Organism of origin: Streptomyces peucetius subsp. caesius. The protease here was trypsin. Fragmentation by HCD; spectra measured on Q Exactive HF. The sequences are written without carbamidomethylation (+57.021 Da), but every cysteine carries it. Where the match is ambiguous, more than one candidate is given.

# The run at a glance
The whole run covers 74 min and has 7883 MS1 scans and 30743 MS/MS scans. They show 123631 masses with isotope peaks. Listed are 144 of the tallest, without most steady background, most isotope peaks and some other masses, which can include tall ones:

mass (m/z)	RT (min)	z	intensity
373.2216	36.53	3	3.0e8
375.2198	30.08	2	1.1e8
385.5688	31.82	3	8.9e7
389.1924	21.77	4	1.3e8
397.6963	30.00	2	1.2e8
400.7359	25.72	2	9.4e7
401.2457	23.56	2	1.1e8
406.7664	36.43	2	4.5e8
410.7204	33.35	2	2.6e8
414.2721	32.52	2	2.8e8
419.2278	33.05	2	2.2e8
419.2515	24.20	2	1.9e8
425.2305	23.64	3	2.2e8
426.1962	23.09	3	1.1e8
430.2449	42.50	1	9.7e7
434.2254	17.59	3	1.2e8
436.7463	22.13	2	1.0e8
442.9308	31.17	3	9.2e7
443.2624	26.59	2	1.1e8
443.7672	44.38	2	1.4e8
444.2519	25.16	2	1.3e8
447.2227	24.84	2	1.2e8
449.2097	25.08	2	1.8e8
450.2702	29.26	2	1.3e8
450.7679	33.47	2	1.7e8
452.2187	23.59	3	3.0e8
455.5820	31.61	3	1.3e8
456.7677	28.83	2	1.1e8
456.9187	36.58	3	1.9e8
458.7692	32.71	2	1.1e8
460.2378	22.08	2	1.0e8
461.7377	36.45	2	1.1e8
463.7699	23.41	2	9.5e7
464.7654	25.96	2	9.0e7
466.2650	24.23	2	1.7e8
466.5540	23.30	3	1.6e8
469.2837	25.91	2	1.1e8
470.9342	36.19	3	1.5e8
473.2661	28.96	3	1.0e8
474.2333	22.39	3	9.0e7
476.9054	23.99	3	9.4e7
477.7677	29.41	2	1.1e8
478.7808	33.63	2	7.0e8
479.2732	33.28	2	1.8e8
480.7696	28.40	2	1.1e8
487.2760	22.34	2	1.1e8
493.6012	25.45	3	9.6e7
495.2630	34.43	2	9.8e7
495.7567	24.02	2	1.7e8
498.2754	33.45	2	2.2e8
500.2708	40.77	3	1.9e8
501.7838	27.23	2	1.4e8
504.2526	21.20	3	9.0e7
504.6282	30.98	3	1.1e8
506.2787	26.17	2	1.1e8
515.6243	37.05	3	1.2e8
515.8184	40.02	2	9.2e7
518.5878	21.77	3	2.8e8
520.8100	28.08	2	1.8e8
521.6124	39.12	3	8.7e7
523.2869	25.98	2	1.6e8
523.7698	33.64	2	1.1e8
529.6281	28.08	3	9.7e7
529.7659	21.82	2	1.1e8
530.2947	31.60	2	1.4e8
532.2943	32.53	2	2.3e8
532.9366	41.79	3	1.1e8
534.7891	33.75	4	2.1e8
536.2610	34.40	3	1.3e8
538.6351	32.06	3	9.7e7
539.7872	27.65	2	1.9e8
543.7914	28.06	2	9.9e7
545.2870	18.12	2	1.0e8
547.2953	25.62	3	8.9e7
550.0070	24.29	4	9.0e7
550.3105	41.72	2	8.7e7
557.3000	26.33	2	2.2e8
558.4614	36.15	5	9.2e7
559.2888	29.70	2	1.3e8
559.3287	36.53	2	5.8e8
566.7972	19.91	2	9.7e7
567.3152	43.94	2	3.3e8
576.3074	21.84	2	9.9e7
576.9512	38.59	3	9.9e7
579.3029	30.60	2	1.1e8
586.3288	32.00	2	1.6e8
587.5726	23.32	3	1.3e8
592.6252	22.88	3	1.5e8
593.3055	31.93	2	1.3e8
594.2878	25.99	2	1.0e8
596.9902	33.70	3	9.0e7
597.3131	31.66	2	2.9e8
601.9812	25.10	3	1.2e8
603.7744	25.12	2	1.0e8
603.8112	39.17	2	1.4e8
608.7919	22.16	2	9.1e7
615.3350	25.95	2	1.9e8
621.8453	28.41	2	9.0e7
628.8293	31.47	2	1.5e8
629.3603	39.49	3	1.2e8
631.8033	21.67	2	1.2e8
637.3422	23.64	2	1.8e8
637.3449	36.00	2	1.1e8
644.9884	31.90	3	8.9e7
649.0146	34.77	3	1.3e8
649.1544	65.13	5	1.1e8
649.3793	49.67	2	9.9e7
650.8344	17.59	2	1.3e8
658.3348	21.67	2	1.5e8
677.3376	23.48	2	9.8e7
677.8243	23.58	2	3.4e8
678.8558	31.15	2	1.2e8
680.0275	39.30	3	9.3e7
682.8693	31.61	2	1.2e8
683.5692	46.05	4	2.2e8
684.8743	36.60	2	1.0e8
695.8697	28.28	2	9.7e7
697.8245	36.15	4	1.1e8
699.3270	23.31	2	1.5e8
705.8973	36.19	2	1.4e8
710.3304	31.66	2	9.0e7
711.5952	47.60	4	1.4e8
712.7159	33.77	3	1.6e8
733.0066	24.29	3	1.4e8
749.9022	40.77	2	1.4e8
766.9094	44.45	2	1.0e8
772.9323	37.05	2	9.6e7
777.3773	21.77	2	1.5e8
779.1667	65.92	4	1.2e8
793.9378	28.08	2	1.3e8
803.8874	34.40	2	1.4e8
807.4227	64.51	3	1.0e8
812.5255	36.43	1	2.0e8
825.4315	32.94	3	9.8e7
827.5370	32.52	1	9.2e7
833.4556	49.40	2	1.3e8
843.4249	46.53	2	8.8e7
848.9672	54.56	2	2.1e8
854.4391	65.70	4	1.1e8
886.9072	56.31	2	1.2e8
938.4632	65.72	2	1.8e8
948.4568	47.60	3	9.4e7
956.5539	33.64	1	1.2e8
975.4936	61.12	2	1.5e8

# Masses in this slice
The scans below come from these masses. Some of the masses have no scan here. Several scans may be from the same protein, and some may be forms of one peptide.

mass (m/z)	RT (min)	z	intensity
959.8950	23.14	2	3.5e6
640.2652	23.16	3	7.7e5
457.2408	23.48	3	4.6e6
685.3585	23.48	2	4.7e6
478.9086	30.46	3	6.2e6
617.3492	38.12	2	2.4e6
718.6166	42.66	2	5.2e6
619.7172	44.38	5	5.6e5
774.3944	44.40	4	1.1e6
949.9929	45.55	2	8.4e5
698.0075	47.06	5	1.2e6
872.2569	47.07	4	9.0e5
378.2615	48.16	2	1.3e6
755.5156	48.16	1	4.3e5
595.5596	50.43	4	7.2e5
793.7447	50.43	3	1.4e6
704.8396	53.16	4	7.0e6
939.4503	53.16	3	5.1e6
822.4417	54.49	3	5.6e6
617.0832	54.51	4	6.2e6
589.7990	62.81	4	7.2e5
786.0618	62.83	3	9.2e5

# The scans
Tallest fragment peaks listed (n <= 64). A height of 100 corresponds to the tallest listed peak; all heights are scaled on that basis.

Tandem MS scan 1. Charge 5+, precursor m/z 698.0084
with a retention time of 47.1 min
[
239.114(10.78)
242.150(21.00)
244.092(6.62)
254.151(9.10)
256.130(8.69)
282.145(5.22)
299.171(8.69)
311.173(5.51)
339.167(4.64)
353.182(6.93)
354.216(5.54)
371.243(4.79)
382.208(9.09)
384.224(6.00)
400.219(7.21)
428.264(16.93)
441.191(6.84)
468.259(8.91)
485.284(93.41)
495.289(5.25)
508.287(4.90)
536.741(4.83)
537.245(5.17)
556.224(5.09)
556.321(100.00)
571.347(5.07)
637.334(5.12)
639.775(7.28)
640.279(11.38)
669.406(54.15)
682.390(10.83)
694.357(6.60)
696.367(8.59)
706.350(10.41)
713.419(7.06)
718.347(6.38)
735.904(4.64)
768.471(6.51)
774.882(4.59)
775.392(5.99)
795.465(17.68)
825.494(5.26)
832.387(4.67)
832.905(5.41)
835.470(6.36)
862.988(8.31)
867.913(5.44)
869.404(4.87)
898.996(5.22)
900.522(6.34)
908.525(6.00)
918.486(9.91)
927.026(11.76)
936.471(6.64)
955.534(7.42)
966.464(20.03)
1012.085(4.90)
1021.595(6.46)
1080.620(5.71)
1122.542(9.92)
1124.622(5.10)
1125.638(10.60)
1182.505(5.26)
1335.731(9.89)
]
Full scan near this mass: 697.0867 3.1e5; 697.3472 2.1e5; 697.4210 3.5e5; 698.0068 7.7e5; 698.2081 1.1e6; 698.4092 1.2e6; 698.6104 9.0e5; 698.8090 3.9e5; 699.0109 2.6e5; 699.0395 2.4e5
Peptide candidates: {"IQGTIPHPIQGEKAAGVVLLKPASPGTGVIAGGPVR": "90%"}
Peaks accounted for: 371.243 is y(3)+; 428.264 is y(4)+; 485.284 is y(5)+; 556.321 is y(6)+; 669.406 is y(7)+; 768.471 is y(8)+; 825.494 is y(9)+; 1080.620 is y(12)+; 1335.731 is y(15)+; 242.150 is b(2)+; 299.171 is b(3)+; 400.219 is b(4)+; 735.904 is b(14)++; 898.996 is b(18)++; 955.534 is b(19)++; 1012.085 is b(20)++; 354.216 is y(3)-NH3+; 468.259 is y(5)-NH3+; 908.525 is y(10)-H2O+; 282.145 is b(3)-NH3+; 382.208 is b(4)-H2O+; 495.289 is b(5)-H2O+; 1124.622 is b(11)-H2O+; 254.151 is internal GPV; 256.130 is internal PAS; 311.173 is internal GGPV; 353.182 is internal PASP; 384.224 is internal KPAS

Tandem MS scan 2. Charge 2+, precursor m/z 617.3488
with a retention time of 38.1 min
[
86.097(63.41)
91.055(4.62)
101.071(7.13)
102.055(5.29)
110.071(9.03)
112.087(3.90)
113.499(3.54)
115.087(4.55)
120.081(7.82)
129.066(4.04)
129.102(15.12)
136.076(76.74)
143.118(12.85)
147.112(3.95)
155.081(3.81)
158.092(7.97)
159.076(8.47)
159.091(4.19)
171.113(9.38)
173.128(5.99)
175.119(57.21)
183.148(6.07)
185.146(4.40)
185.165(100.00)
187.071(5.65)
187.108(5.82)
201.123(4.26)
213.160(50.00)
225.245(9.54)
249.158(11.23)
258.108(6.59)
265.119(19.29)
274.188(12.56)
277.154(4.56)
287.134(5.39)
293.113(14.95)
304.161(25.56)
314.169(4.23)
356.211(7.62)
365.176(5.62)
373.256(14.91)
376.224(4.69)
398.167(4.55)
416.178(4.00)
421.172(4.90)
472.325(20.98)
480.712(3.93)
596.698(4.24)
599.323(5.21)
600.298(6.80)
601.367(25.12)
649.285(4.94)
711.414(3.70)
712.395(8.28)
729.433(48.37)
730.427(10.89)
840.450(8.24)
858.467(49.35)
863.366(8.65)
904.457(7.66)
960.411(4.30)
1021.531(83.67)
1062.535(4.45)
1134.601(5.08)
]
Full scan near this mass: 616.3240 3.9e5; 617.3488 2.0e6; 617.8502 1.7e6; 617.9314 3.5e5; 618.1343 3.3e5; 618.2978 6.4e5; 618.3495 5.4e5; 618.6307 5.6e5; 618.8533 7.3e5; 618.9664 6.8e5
Peptide candidates: {"VLYEQEVVVR": "99%"}
Source protein: SRPBCC family protein (OGH68_06325, A0ABY6I2C1)
Peaks accounted for: 175.119 is y(1)+; 274.188 is y(2)+; 373.256 is y(3)+; 472.325 is y(4)+; 601.367 is y(5)+; 858.467 is y(7)+; 1021.531 is y(8)+; 213.160 is b(2)+; 376.224 is b(3)+; 158.092 is y(1)-NH3+; 711.414 is y(6)-H2O+; 712.395 is y(6)-NH3+; 356.211 is y(6)-H2O++; 840.450 is y(7)-H2O+; 185.165 is a(2)+; 249.158 is internal LY-CO; 258.108 is internal EQ; 265.119 is internal YE-CO; 277.154 is internal LY; 293.113 is internal YE; 421.172 is internal YEQ; 86.097 is imm. L/I; 101.071 is imm. Q; 102.055 is imm. E; 112.087 is imm. R-NH3; 136.076 is imm. Y

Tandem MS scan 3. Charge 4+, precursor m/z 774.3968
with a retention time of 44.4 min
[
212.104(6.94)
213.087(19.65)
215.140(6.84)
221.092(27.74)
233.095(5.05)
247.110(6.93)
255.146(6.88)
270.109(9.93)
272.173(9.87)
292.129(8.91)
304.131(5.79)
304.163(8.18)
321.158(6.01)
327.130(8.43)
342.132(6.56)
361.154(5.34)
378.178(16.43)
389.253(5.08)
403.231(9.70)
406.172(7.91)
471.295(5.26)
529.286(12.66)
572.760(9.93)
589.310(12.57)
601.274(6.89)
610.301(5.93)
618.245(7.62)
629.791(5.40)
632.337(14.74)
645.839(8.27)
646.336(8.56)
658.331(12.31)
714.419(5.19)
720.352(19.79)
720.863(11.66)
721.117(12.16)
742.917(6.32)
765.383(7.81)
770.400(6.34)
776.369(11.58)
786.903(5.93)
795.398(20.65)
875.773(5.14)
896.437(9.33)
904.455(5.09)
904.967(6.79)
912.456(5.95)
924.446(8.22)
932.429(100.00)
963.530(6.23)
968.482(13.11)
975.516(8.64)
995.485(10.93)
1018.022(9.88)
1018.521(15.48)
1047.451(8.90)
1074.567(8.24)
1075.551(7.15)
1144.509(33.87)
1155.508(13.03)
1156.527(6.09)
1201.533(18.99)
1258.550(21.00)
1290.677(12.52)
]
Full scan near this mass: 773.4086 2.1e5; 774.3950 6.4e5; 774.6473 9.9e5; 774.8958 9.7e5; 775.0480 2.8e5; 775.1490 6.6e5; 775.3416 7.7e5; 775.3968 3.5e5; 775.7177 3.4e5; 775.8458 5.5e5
Peptide candidates: {"TLKQDETMLVQSGRPVGVMQTHEWAPR": "90%"}
Source protein: Urocanate hydratase (hutU, A0ABY6I677)
Peaks accounted for: 272.173 is y(2)+; 529.286 is y(4)+; 658.331 is y(5)+; 795.398 is y(6)+; 896.437 is y(7)+; 904.455 is y(16)++; 968.482 is y(17)++; 1018.022 is y(18)++; 1074.567 is y(19)++; 720.863 is y(25)++++; 215.140 is b(2)+; 471.295 is b(4)+; 255.146 is y(2)-NH3+; 321.158 is y(5)-NH3++; 721.117 is y(25)++++ M+1; 1018.521 is y(18)++ M+1
Probably mixed in: YGAGGPDPDMWVER/2 at m/z 775.34, with 221.092 is b(2)+; 292.129 is b(3)+; 304.163 is y(2)+; 403.231 is y(3)+; 406.172 is b(5)+; 589.310 is y(4)+; 720.352 is y(5)+; 932.429 is y(7)+; 1144.509 is y(9)+; 1201.533 is y(10)+; 1258.550 is y(11)+

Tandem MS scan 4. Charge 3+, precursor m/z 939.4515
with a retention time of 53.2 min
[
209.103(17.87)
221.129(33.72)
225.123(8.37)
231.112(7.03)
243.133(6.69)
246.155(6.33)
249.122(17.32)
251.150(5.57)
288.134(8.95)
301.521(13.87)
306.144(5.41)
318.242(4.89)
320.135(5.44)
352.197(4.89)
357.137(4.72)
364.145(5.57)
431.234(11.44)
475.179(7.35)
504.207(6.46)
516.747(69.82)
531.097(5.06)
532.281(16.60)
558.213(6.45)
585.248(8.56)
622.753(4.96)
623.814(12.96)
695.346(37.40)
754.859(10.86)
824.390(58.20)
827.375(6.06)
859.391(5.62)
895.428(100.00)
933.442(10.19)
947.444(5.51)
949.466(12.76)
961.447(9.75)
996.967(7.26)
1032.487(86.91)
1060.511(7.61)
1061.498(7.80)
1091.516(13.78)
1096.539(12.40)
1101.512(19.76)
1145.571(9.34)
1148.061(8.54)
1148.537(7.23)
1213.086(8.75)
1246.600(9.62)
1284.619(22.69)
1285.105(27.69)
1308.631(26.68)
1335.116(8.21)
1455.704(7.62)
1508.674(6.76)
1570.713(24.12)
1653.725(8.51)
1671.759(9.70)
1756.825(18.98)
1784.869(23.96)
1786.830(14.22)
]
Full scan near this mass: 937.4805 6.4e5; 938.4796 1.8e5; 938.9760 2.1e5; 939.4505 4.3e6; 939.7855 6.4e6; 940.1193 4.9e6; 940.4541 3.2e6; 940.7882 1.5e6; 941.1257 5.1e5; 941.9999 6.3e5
Peptide candidates: {"FTGSEIASRFPDFDTIHAEYTGQRA": "99%"}
Peaks accounted for: 246.155 is y(2)+; 431.234 is y(4)+; 532.281 is y(5)+; 695.346 is y(6)+; 824.390 is y(7)+; 895.428 is y(8)+; 1032.487 is y(9)+; 516.747 is y(9)++; 1145.571 is y(10)+; 1246.600 is y(11)+; 623.814 is y(11)++; 754.859 is y(13)++; 1091.516 is y(19)++; 1148.061 is y(20)++; 1284.619 is y(23)++; 1335.116 is y(24)++; 249.122 is b(2)+; 306.144 is b(3)+; 949.466 is b(9)+; 1096.539 is b(10)+; 1308.631 is b(12)+; 1455.704 is b(13)+; 1570.713 is b(14)+; 1671.759 is b(15)+; 1784.869 is b(16)+; 961.447 is b(17)++; 996.967 is b(18)++; 1061.498 is b(19)++; 231.112 is b(2)-H2O+; 288.134 is b(3)-H2O+; 504.207 is b(5)-H2O+; 1653.725 is b(15)-H2O+; 827.375 is b(15)-H2O++; 221.129 is a(2)+; 933.442 is parent-H2O+++; 209.103 is internal HA; 225.123 is internal EI-H2O; 243.133 is internal EI; 251.150 is internal IH; 352.197 is internal TIH; 475.179 is internal PDFD

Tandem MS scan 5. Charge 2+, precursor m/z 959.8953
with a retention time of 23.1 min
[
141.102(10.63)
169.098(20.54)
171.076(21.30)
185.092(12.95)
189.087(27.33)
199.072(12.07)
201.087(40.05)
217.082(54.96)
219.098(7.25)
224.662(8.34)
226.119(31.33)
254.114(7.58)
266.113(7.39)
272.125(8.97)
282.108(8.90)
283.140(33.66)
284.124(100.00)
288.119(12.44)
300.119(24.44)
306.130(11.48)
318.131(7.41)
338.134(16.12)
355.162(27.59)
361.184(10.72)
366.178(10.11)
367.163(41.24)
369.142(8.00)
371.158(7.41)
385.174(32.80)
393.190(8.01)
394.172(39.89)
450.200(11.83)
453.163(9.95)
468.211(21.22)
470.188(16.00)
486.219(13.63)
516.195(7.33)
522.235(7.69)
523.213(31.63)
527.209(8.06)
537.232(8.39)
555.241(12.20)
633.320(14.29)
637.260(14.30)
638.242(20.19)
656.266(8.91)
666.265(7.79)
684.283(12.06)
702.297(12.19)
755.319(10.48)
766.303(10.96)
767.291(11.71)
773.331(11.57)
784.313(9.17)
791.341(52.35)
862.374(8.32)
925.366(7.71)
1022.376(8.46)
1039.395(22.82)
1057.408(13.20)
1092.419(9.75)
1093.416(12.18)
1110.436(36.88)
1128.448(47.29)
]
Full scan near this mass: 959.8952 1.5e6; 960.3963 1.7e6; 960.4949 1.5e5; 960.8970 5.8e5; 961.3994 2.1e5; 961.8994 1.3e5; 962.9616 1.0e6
Peptide candidates: {"QGPQEDEGTDAPADTTSEA": "90%"}
Peaks accounted for: 219.098 is y(2)+; 306.130 is y(3)+; 791.341 is y(8)+; 862.374 is y(9)+; 283.140 is b(3)+; 784.313 is b(7)+; 1057.408 is b(10)+; 1128.448 is b(11)+; 201.087 is y(2)-H2O+; 288.119 is y(3)-H2O+; 773.331 is y(8)-H2O+; 266.113 is b(3)-NH3+; 393.190 is b(4)-H2O+; 394.172 is b(4)-NH3+; 522.235 is b(5)-H2O+; 523.213 is b(5)-NH3+; 637.260 is b(6)-H2O+; 638.242 is b(6)-NH3+; 766.303 is b(7)-H2O+; 767.291 is b(7)-NH3+; 1039.395 is b(10)-H2O+; 1110.436 is b(11)-H2O+; 284.124 is internal DAP; 300.119 is internal DTT-H2O; 318.131 is internal DTT; 355.162 is internal PQE; 385.174 is internal TDAP; 470.188 is internal PQED; 486.219 is internal PADTT

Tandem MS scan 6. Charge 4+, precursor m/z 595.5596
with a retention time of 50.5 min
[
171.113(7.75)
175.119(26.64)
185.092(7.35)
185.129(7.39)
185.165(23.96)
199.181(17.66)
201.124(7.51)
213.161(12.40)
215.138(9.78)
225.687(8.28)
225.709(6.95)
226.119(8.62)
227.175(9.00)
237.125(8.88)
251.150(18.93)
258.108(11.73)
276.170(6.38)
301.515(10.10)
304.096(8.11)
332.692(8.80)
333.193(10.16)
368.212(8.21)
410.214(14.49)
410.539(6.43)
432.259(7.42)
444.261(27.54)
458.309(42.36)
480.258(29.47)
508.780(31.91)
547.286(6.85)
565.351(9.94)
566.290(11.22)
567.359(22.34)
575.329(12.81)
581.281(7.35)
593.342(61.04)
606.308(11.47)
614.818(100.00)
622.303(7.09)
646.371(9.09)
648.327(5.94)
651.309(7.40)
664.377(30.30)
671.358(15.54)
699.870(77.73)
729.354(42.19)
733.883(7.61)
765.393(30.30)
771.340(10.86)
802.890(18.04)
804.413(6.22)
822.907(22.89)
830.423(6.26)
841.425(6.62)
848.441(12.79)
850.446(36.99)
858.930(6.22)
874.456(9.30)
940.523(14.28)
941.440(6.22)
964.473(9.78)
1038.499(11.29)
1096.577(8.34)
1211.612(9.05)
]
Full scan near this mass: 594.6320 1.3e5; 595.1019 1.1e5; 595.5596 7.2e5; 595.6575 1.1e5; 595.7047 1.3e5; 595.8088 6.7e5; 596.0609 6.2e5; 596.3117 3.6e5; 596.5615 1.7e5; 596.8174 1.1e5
Peptide candidates: {"HLTAGLAADMGLPDESRADLLGR": "99%"}
Peaks accounted for: 175.119 is y(1)+; 458.309 is y(4)+; 444.261 is y(8)++; 508.780 is y(9)++; 566.290 is y(10)++; 614.818 is y(11)++; 410.214 is y(11)+++; 671.358 is y(12)++; 699.870 is y(13)++; 765.393 is y(14)++; 822.907 is y(15)++; 251.150 is b(2)+; 480.258 is b(5)+; 593.342 is b(6)+; 664.377 is b(7)+; 332.692 is b(7)++; 368.212 is b(8)++; 850.446 is b(9)+; 1038.499 is b(11)+; 1211.612 is y(11)-NH3+; 606.308 is y(11)-NH3++; 575.329 is b(6)-H2O+; 646.371 is b(7)-H2O+; 171.113 is internal GL; 185.129 is internal LA; 199.181 is internal LL-CO; 215.138 is internal LT; 227.175 is internal LL; 258.108 is internal AAD; 304.096 is internal DMG

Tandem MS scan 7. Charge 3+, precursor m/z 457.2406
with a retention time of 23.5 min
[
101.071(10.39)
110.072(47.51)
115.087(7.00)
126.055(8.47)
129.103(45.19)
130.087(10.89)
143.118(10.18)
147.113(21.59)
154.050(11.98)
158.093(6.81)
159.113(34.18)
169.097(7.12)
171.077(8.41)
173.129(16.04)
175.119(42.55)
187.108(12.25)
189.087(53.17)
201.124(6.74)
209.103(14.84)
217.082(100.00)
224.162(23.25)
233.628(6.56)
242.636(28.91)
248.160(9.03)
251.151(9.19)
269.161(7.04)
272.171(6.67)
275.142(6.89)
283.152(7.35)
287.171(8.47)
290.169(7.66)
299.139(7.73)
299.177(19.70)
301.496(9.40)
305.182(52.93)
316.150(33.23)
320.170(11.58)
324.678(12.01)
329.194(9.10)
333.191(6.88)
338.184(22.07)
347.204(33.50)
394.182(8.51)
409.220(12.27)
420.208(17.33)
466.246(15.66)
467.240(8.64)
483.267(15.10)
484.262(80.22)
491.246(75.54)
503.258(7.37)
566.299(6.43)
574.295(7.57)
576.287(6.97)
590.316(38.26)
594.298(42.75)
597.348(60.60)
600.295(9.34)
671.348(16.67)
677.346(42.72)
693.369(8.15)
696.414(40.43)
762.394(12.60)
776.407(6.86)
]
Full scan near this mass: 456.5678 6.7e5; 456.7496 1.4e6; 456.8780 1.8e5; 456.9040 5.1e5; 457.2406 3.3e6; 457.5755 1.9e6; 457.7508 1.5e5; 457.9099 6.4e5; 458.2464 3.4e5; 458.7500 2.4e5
Peptide candidates: {"SIHAGQVSVADGTK": "99%"}
Source protein: Urocanate hydratase (hutU, A0ABY6I677)
Peaks accounted for: 147.113 is y(1)+; 248.160 is y(2)+; 305.182 is y(3)+; 420.208 is y(4)+; 491.246 is y(5)+; 590.316 is y(6)+; 677.346 is y(7)+; 776.407 is y(8)+; 201.124 is b(2)+; 338.184 is b(3)+; 409.220 is b(4)+; 466.246 is b(5)+; 233.628 is b(5)++; 594.298 is b(6)+; 693.369 is b(7)+; 129.103 is y(1)-H2O+; 130.087 is y(1)-NH3+; 287.171 is y(3)-H2O+; 320.170 is b(3)-H2O+; 576.287 is b(6)-H2O+; 762.394 is b(8)-H2O+; 467.240 is b(10)-NH3++; 173.129 is a(2)+; 394.182 is internal HAGQ; 101.071 is imm. Q; 110.072 is imm. H

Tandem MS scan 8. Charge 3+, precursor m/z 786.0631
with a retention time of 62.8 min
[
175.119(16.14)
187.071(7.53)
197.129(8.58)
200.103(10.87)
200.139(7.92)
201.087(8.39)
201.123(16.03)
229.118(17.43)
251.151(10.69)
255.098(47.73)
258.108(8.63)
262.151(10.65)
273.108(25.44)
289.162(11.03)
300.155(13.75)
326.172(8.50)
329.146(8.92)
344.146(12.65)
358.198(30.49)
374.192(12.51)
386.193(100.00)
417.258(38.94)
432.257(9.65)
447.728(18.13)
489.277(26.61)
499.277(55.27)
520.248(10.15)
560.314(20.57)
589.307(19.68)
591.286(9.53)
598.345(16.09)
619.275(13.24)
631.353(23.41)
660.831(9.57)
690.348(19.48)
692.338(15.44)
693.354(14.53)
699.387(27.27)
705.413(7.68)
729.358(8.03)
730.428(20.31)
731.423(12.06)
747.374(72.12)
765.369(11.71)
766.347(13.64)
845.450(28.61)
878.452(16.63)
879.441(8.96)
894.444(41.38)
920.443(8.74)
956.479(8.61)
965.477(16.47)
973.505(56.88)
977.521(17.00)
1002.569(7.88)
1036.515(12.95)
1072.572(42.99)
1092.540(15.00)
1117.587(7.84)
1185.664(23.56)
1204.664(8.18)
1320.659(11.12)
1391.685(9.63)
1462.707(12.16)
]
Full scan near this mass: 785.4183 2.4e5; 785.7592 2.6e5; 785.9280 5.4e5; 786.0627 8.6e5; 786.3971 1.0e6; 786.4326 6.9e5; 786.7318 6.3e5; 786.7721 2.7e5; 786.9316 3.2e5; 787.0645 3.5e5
Peptide candidates: {"AGAEWLHLVDLDAAFGTGDNRK": "99%"}
Peaks accounted for: 417.258 is y(3)+; 589.307 is y(5)+; 690.348 is y(6)+; 747.374 is y(7)+; 374.192 is y(7)++; 894.444 is y(8)+; 447.728 is y(8)++; 965.477 is y(9)+; 1036.515 is y(10)+; 200.103 is b(3)+; 329.146 is b(4)+; 765.369 is b(7)+; 878.452 is b(8)+; 977.521 is b(9)+; 1092.540 is b(10)+; 1320.659 is b(12)+; 660.831 is b(12)++; 1391.685 is b(13)+; 729.358 is y(7)-H2O+; 258.108 is internal GAE; 300.155 is internal LDA; 344.146 is internal DLD

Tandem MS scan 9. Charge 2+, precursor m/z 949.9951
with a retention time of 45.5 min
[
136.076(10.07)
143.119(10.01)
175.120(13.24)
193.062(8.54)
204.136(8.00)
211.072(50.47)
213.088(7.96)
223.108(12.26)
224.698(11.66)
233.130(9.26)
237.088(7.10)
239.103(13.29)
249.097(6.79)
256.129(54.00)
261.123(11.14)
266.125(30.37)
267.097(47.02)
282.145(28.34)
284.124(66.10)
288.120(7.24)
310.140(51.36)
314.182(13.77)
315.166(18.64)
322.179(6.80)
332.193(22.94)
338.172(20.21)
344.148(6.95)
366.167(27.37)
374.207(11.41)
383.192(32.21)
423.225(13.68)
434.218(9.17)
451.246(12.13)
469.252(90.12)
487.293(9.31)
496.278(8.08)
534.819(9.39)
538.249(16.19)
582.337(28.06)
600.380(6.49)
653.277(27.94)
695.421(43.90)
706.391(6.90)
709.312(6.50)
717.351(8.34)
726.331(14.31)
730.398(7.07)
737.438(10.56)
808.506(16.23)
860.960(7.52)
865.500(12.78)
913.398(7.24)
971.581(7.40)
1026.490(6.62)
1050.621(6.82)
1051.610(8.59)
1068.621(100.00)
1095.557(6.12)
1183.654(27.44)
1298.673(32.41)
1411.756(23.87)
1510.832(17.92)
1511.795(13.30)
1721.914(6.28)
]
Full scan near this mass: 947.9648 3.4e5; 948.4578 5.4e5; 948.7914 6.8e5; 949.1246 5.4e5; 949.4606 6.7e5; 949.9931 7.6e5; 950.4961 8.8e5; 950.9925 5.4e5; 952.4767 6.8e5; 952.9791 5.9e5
Peptide candidates: unknown

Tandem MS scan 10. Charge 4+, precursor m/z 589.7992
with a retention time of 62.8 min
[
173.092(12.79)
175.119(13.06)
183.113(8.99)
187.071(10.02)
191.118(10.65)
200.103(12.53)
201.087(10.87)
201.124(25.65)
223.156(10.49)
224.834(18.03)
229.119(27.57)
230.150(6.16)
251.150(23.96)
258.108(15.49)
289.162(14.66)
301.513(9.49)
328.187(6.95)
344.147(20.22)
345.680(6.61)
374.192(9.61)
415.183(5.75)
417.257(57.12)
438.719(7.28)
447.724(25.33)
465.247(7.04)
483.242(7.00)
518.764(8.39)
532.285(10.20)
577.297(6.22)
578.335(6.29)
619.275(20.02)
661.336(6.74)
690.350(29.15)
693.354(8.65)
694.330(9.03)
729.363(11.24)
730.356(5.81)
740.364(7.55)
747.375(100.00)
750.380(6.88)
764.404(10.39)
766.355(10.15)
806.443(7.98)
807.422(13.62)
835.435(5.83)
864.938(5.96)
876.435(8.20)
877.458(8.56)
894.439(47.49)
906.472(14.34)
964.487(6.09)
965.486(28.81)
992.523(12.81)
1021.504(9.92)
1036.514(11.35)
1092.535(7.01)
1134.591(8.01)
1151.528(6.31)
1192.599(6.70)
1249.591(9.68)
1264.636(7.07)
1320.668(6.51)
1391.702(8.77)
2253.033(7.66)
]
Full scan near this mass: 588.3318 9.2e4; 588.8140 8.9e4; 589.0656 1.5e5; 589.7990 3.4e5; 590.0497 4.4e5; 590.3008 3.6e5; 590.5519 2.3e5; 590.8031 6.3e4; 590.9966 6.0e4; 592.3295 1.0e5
The same neutral mass as scan 8, in a different charge state and at about the same time. Shared peaks include scan 8's y(3)+, y(6)+, y(7)+, y(7)++, y(8)+, y(8)++, y(9)+ and y(10)+.
Peptide candidates: {"AGAEWLHLVDLDAAFGTGDNRK": "99%"}
Peaks accounted for: 417.257 is y(3)+; 532.285 is y(4)+; 690.350 is y(6)+; 345.680 is y(6)++; 747.375 is y(7)+; 374.192 is y(7)++; 894.439 is y(8)+; 447.724 is y(8)++; 965.486 is y(9)+; 483.242 is y(9)++; 1036.514 is y(10)+; 518.764 is y(10)++; 1151.528 is y(11)+; 1264.636 is y(12)+; 864.938 is y(16)++; 200.103 is b(3)+; 1092.535 is b(10)+; 1320.668 is b(12)+; 1391.702 is b(13)+; 729.363 is y(7)-H2O+; 730.356 is y(7)-NH3+; 876.435 is y(8)-H2O+; 438.719 is y(8)-H2O++; 173.092 is internal AE-CO; 187.071 is internal DA; 201.087 is internal AE; 201.124 is internal DL-CO; 223.156 is internal LH-CO; 229.119 is internal DL; 251.150 is internal LH; 258.108 is internal GAE; 328.187 is internal LVD; 344.147 is internal DLD; 415.183 is internal DLDA; 465.247 is internal HLVD

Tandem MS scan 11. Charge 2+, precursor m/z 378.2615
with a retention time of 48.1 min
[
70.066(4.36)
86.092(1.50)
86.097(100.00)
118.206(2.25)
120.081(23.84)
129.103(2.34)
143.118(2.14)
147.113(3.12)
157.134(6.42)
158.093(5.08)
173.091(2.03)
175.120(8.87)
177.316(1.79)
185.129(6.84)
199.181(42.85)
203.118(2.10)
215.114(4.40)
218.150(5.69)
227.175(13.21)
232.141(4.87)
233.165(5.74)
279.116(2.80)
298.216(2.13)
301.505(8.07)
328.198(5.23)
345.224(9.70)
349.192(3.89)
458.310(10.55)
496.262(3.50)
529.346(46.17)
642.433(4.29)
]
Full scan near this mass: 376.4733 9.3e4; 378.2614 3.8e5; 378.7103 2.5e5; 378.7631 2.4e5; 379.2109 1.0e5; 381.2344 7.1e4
Peptide candidates: {"LLALLGR": "90%"}
Source protein: Thioesterase family protein (OGH68_25875, A0ABY6IF38)
Peaks accounted for: 175.120 is y(1)+; 232.141 is y(2)+; 345.224 is y(3)+; 458.310 is y(4)+; 529.346 is y(5)+; 642.433 is y(6)+; 227.175 is b(2)+; 298.216 is b(3)+; 158.093 is y(1)-NH3+; 215.114 is y(2)-NH3+; 328.198 is y(3)-NH3+; 199.181 is a(2)+; 157.134 is internal LA-CO; 185.129 is internal LA; 86.097 is imm. L/I

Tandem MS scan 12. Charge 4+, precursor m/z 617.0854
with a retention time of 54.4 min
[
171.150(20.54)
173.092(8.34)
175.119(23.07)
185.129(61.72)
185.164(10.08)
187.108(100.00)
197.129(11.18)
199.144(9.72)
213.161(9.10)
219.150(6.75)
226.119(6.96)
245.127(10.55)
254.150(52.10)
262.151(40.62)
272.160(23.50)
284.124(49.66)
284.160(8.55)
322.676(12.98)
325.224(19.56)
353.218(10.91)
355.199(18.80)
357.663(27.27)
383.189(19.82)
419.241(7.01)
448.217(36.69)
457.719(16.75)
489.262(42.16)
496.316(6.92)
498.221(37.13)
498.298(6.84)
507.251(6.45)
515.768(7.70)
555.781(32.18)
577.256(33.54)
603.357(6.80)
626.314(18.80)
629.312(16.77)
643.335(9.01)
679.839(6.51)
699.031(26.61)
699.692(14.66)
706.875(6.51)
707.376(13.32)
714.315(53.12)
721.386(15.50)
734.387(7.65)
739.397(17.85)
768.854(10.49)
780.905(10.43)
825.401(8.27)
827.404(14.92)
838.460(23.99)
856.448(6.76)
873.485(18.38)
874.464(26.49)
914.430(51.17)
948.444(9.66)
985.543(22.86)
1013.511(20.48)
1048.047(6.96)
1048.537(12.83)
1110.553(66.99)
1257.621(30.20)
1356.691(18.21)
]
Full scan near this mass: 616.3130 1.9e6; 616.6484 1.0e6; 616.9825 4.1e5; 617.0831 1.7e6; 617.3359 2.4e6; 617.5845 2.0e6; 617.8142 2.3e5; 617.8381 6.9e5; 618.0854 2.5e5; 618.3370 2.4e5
Peptide candidates: {"LASVPADVDKIVFPVSIHEGESR": "99%"}
Peaks accounted for: 175.119 is y(1)+; 262.151 is y(2)+; 448.217 is y(4)+; 577.256 is y(5)+; 714.315 is y(6)+; 357.663 is y(6)++; 827.404 is y(7)+; 914.430 is y(8)+; 457.719 is y(8)++; 1013.511 is y(9)+; 507.251 is y(9)++; 1110.553 is y(10)+; 555.781 is y(10)++; 1257.621 is y(11)+; 629.312 is y(11)++; 1356.691 is y(12)+; 1048.047 is y(19)++; 699.031 is y(19)+++; 185.129 is b(2)+; 272.160 is b(3)+; 245.127 is y(2)-NH3+; 254.150 is b(3)-H2O+; 353.218 is b(4)-H2O+; 185.164 is internal IV-CO; 187.108 is internal SV; 197.129 is internal VP; 213.161 is internal IV; 284.124 is internal PAD; 284.160 is internal SVP; 355.199 is internal ASVP; 383.189 is internal VPAD; 498.221 is internal PADVD; 626.314 is internal PADVDK

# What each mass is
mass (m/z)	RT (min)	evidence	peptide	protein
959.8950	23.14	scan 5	QGPQEDEGTDAPADTTSEA	-
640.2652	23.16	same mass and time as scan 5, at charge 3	QGPQEDEGTDAPADTTSEA	-
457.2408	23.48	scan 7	SIHAGQVSVADGTK	hutU
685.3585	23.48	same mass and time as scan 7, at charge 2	SIHAGQVSVADGTK	hutU
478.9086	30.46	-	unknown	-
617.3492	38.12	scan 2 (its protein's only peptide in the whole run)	VLYEQEVVVR	SRPBCC family protein (A0ABY6I2C1) (rests on one peptide)
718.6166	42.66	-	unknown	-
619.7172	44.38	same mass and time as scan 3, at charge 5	TLKQDETMLVQSGRPVGVMQTHEWAPR	hutU
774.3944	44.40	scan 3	TLKQDETMLVQSGRPVGVMQTHEWAPR	hutU
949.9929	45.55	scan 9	unknown	-
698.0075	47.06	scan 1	IQGTIPHPIQGEKAAGVVLLKPASPGTGVIAGGPVR	-
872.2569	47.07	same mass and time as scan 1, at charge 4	IQGTIPHPIQGEKAAGVVLLKPASPGTGVIAGGPVR	-
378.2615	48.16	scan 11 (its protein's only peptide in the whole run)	LLALLGR	Thioesterase family protein (A0ABY6IF38) (rests on one peptide)
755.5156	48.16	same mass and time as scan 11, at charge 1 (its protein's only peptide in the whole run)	LLALLGR	Thioesterase family protein (A0ABY6IF38) (rests on one peptide)
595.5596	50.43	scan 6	HLTAGLAADMGLPDESRADLLGR	-
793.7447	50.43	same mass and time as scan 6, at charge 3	HLTAGLAADMGLPDESRADLLGR	-
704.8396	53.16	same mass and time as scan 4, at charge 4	FTGSEIASRFPDFDTIHAEYTGQRA	-
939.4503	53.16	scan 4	FTGSEIASRFPDFDTIHAEYTGQRA	-
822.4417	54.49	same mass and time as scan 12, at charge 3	LASVPADVDKIVFPVSIHEGESR	-
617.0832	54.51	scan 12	LASVPADVDKIVFPVSIHEGESR	-
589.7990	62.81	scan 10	AGAEWLHLVDLDAAFGTGDNRK	-
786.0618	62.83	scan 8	AGAEWLHLVDLDAAFGTGDNRK	-

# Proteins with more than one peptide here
- Scans 3 and 7: 2 peptides of Urocanate hydratase (hutU, A0ABY6I677). These scans cover residues 69-95 and 493-506 of its 554 residues.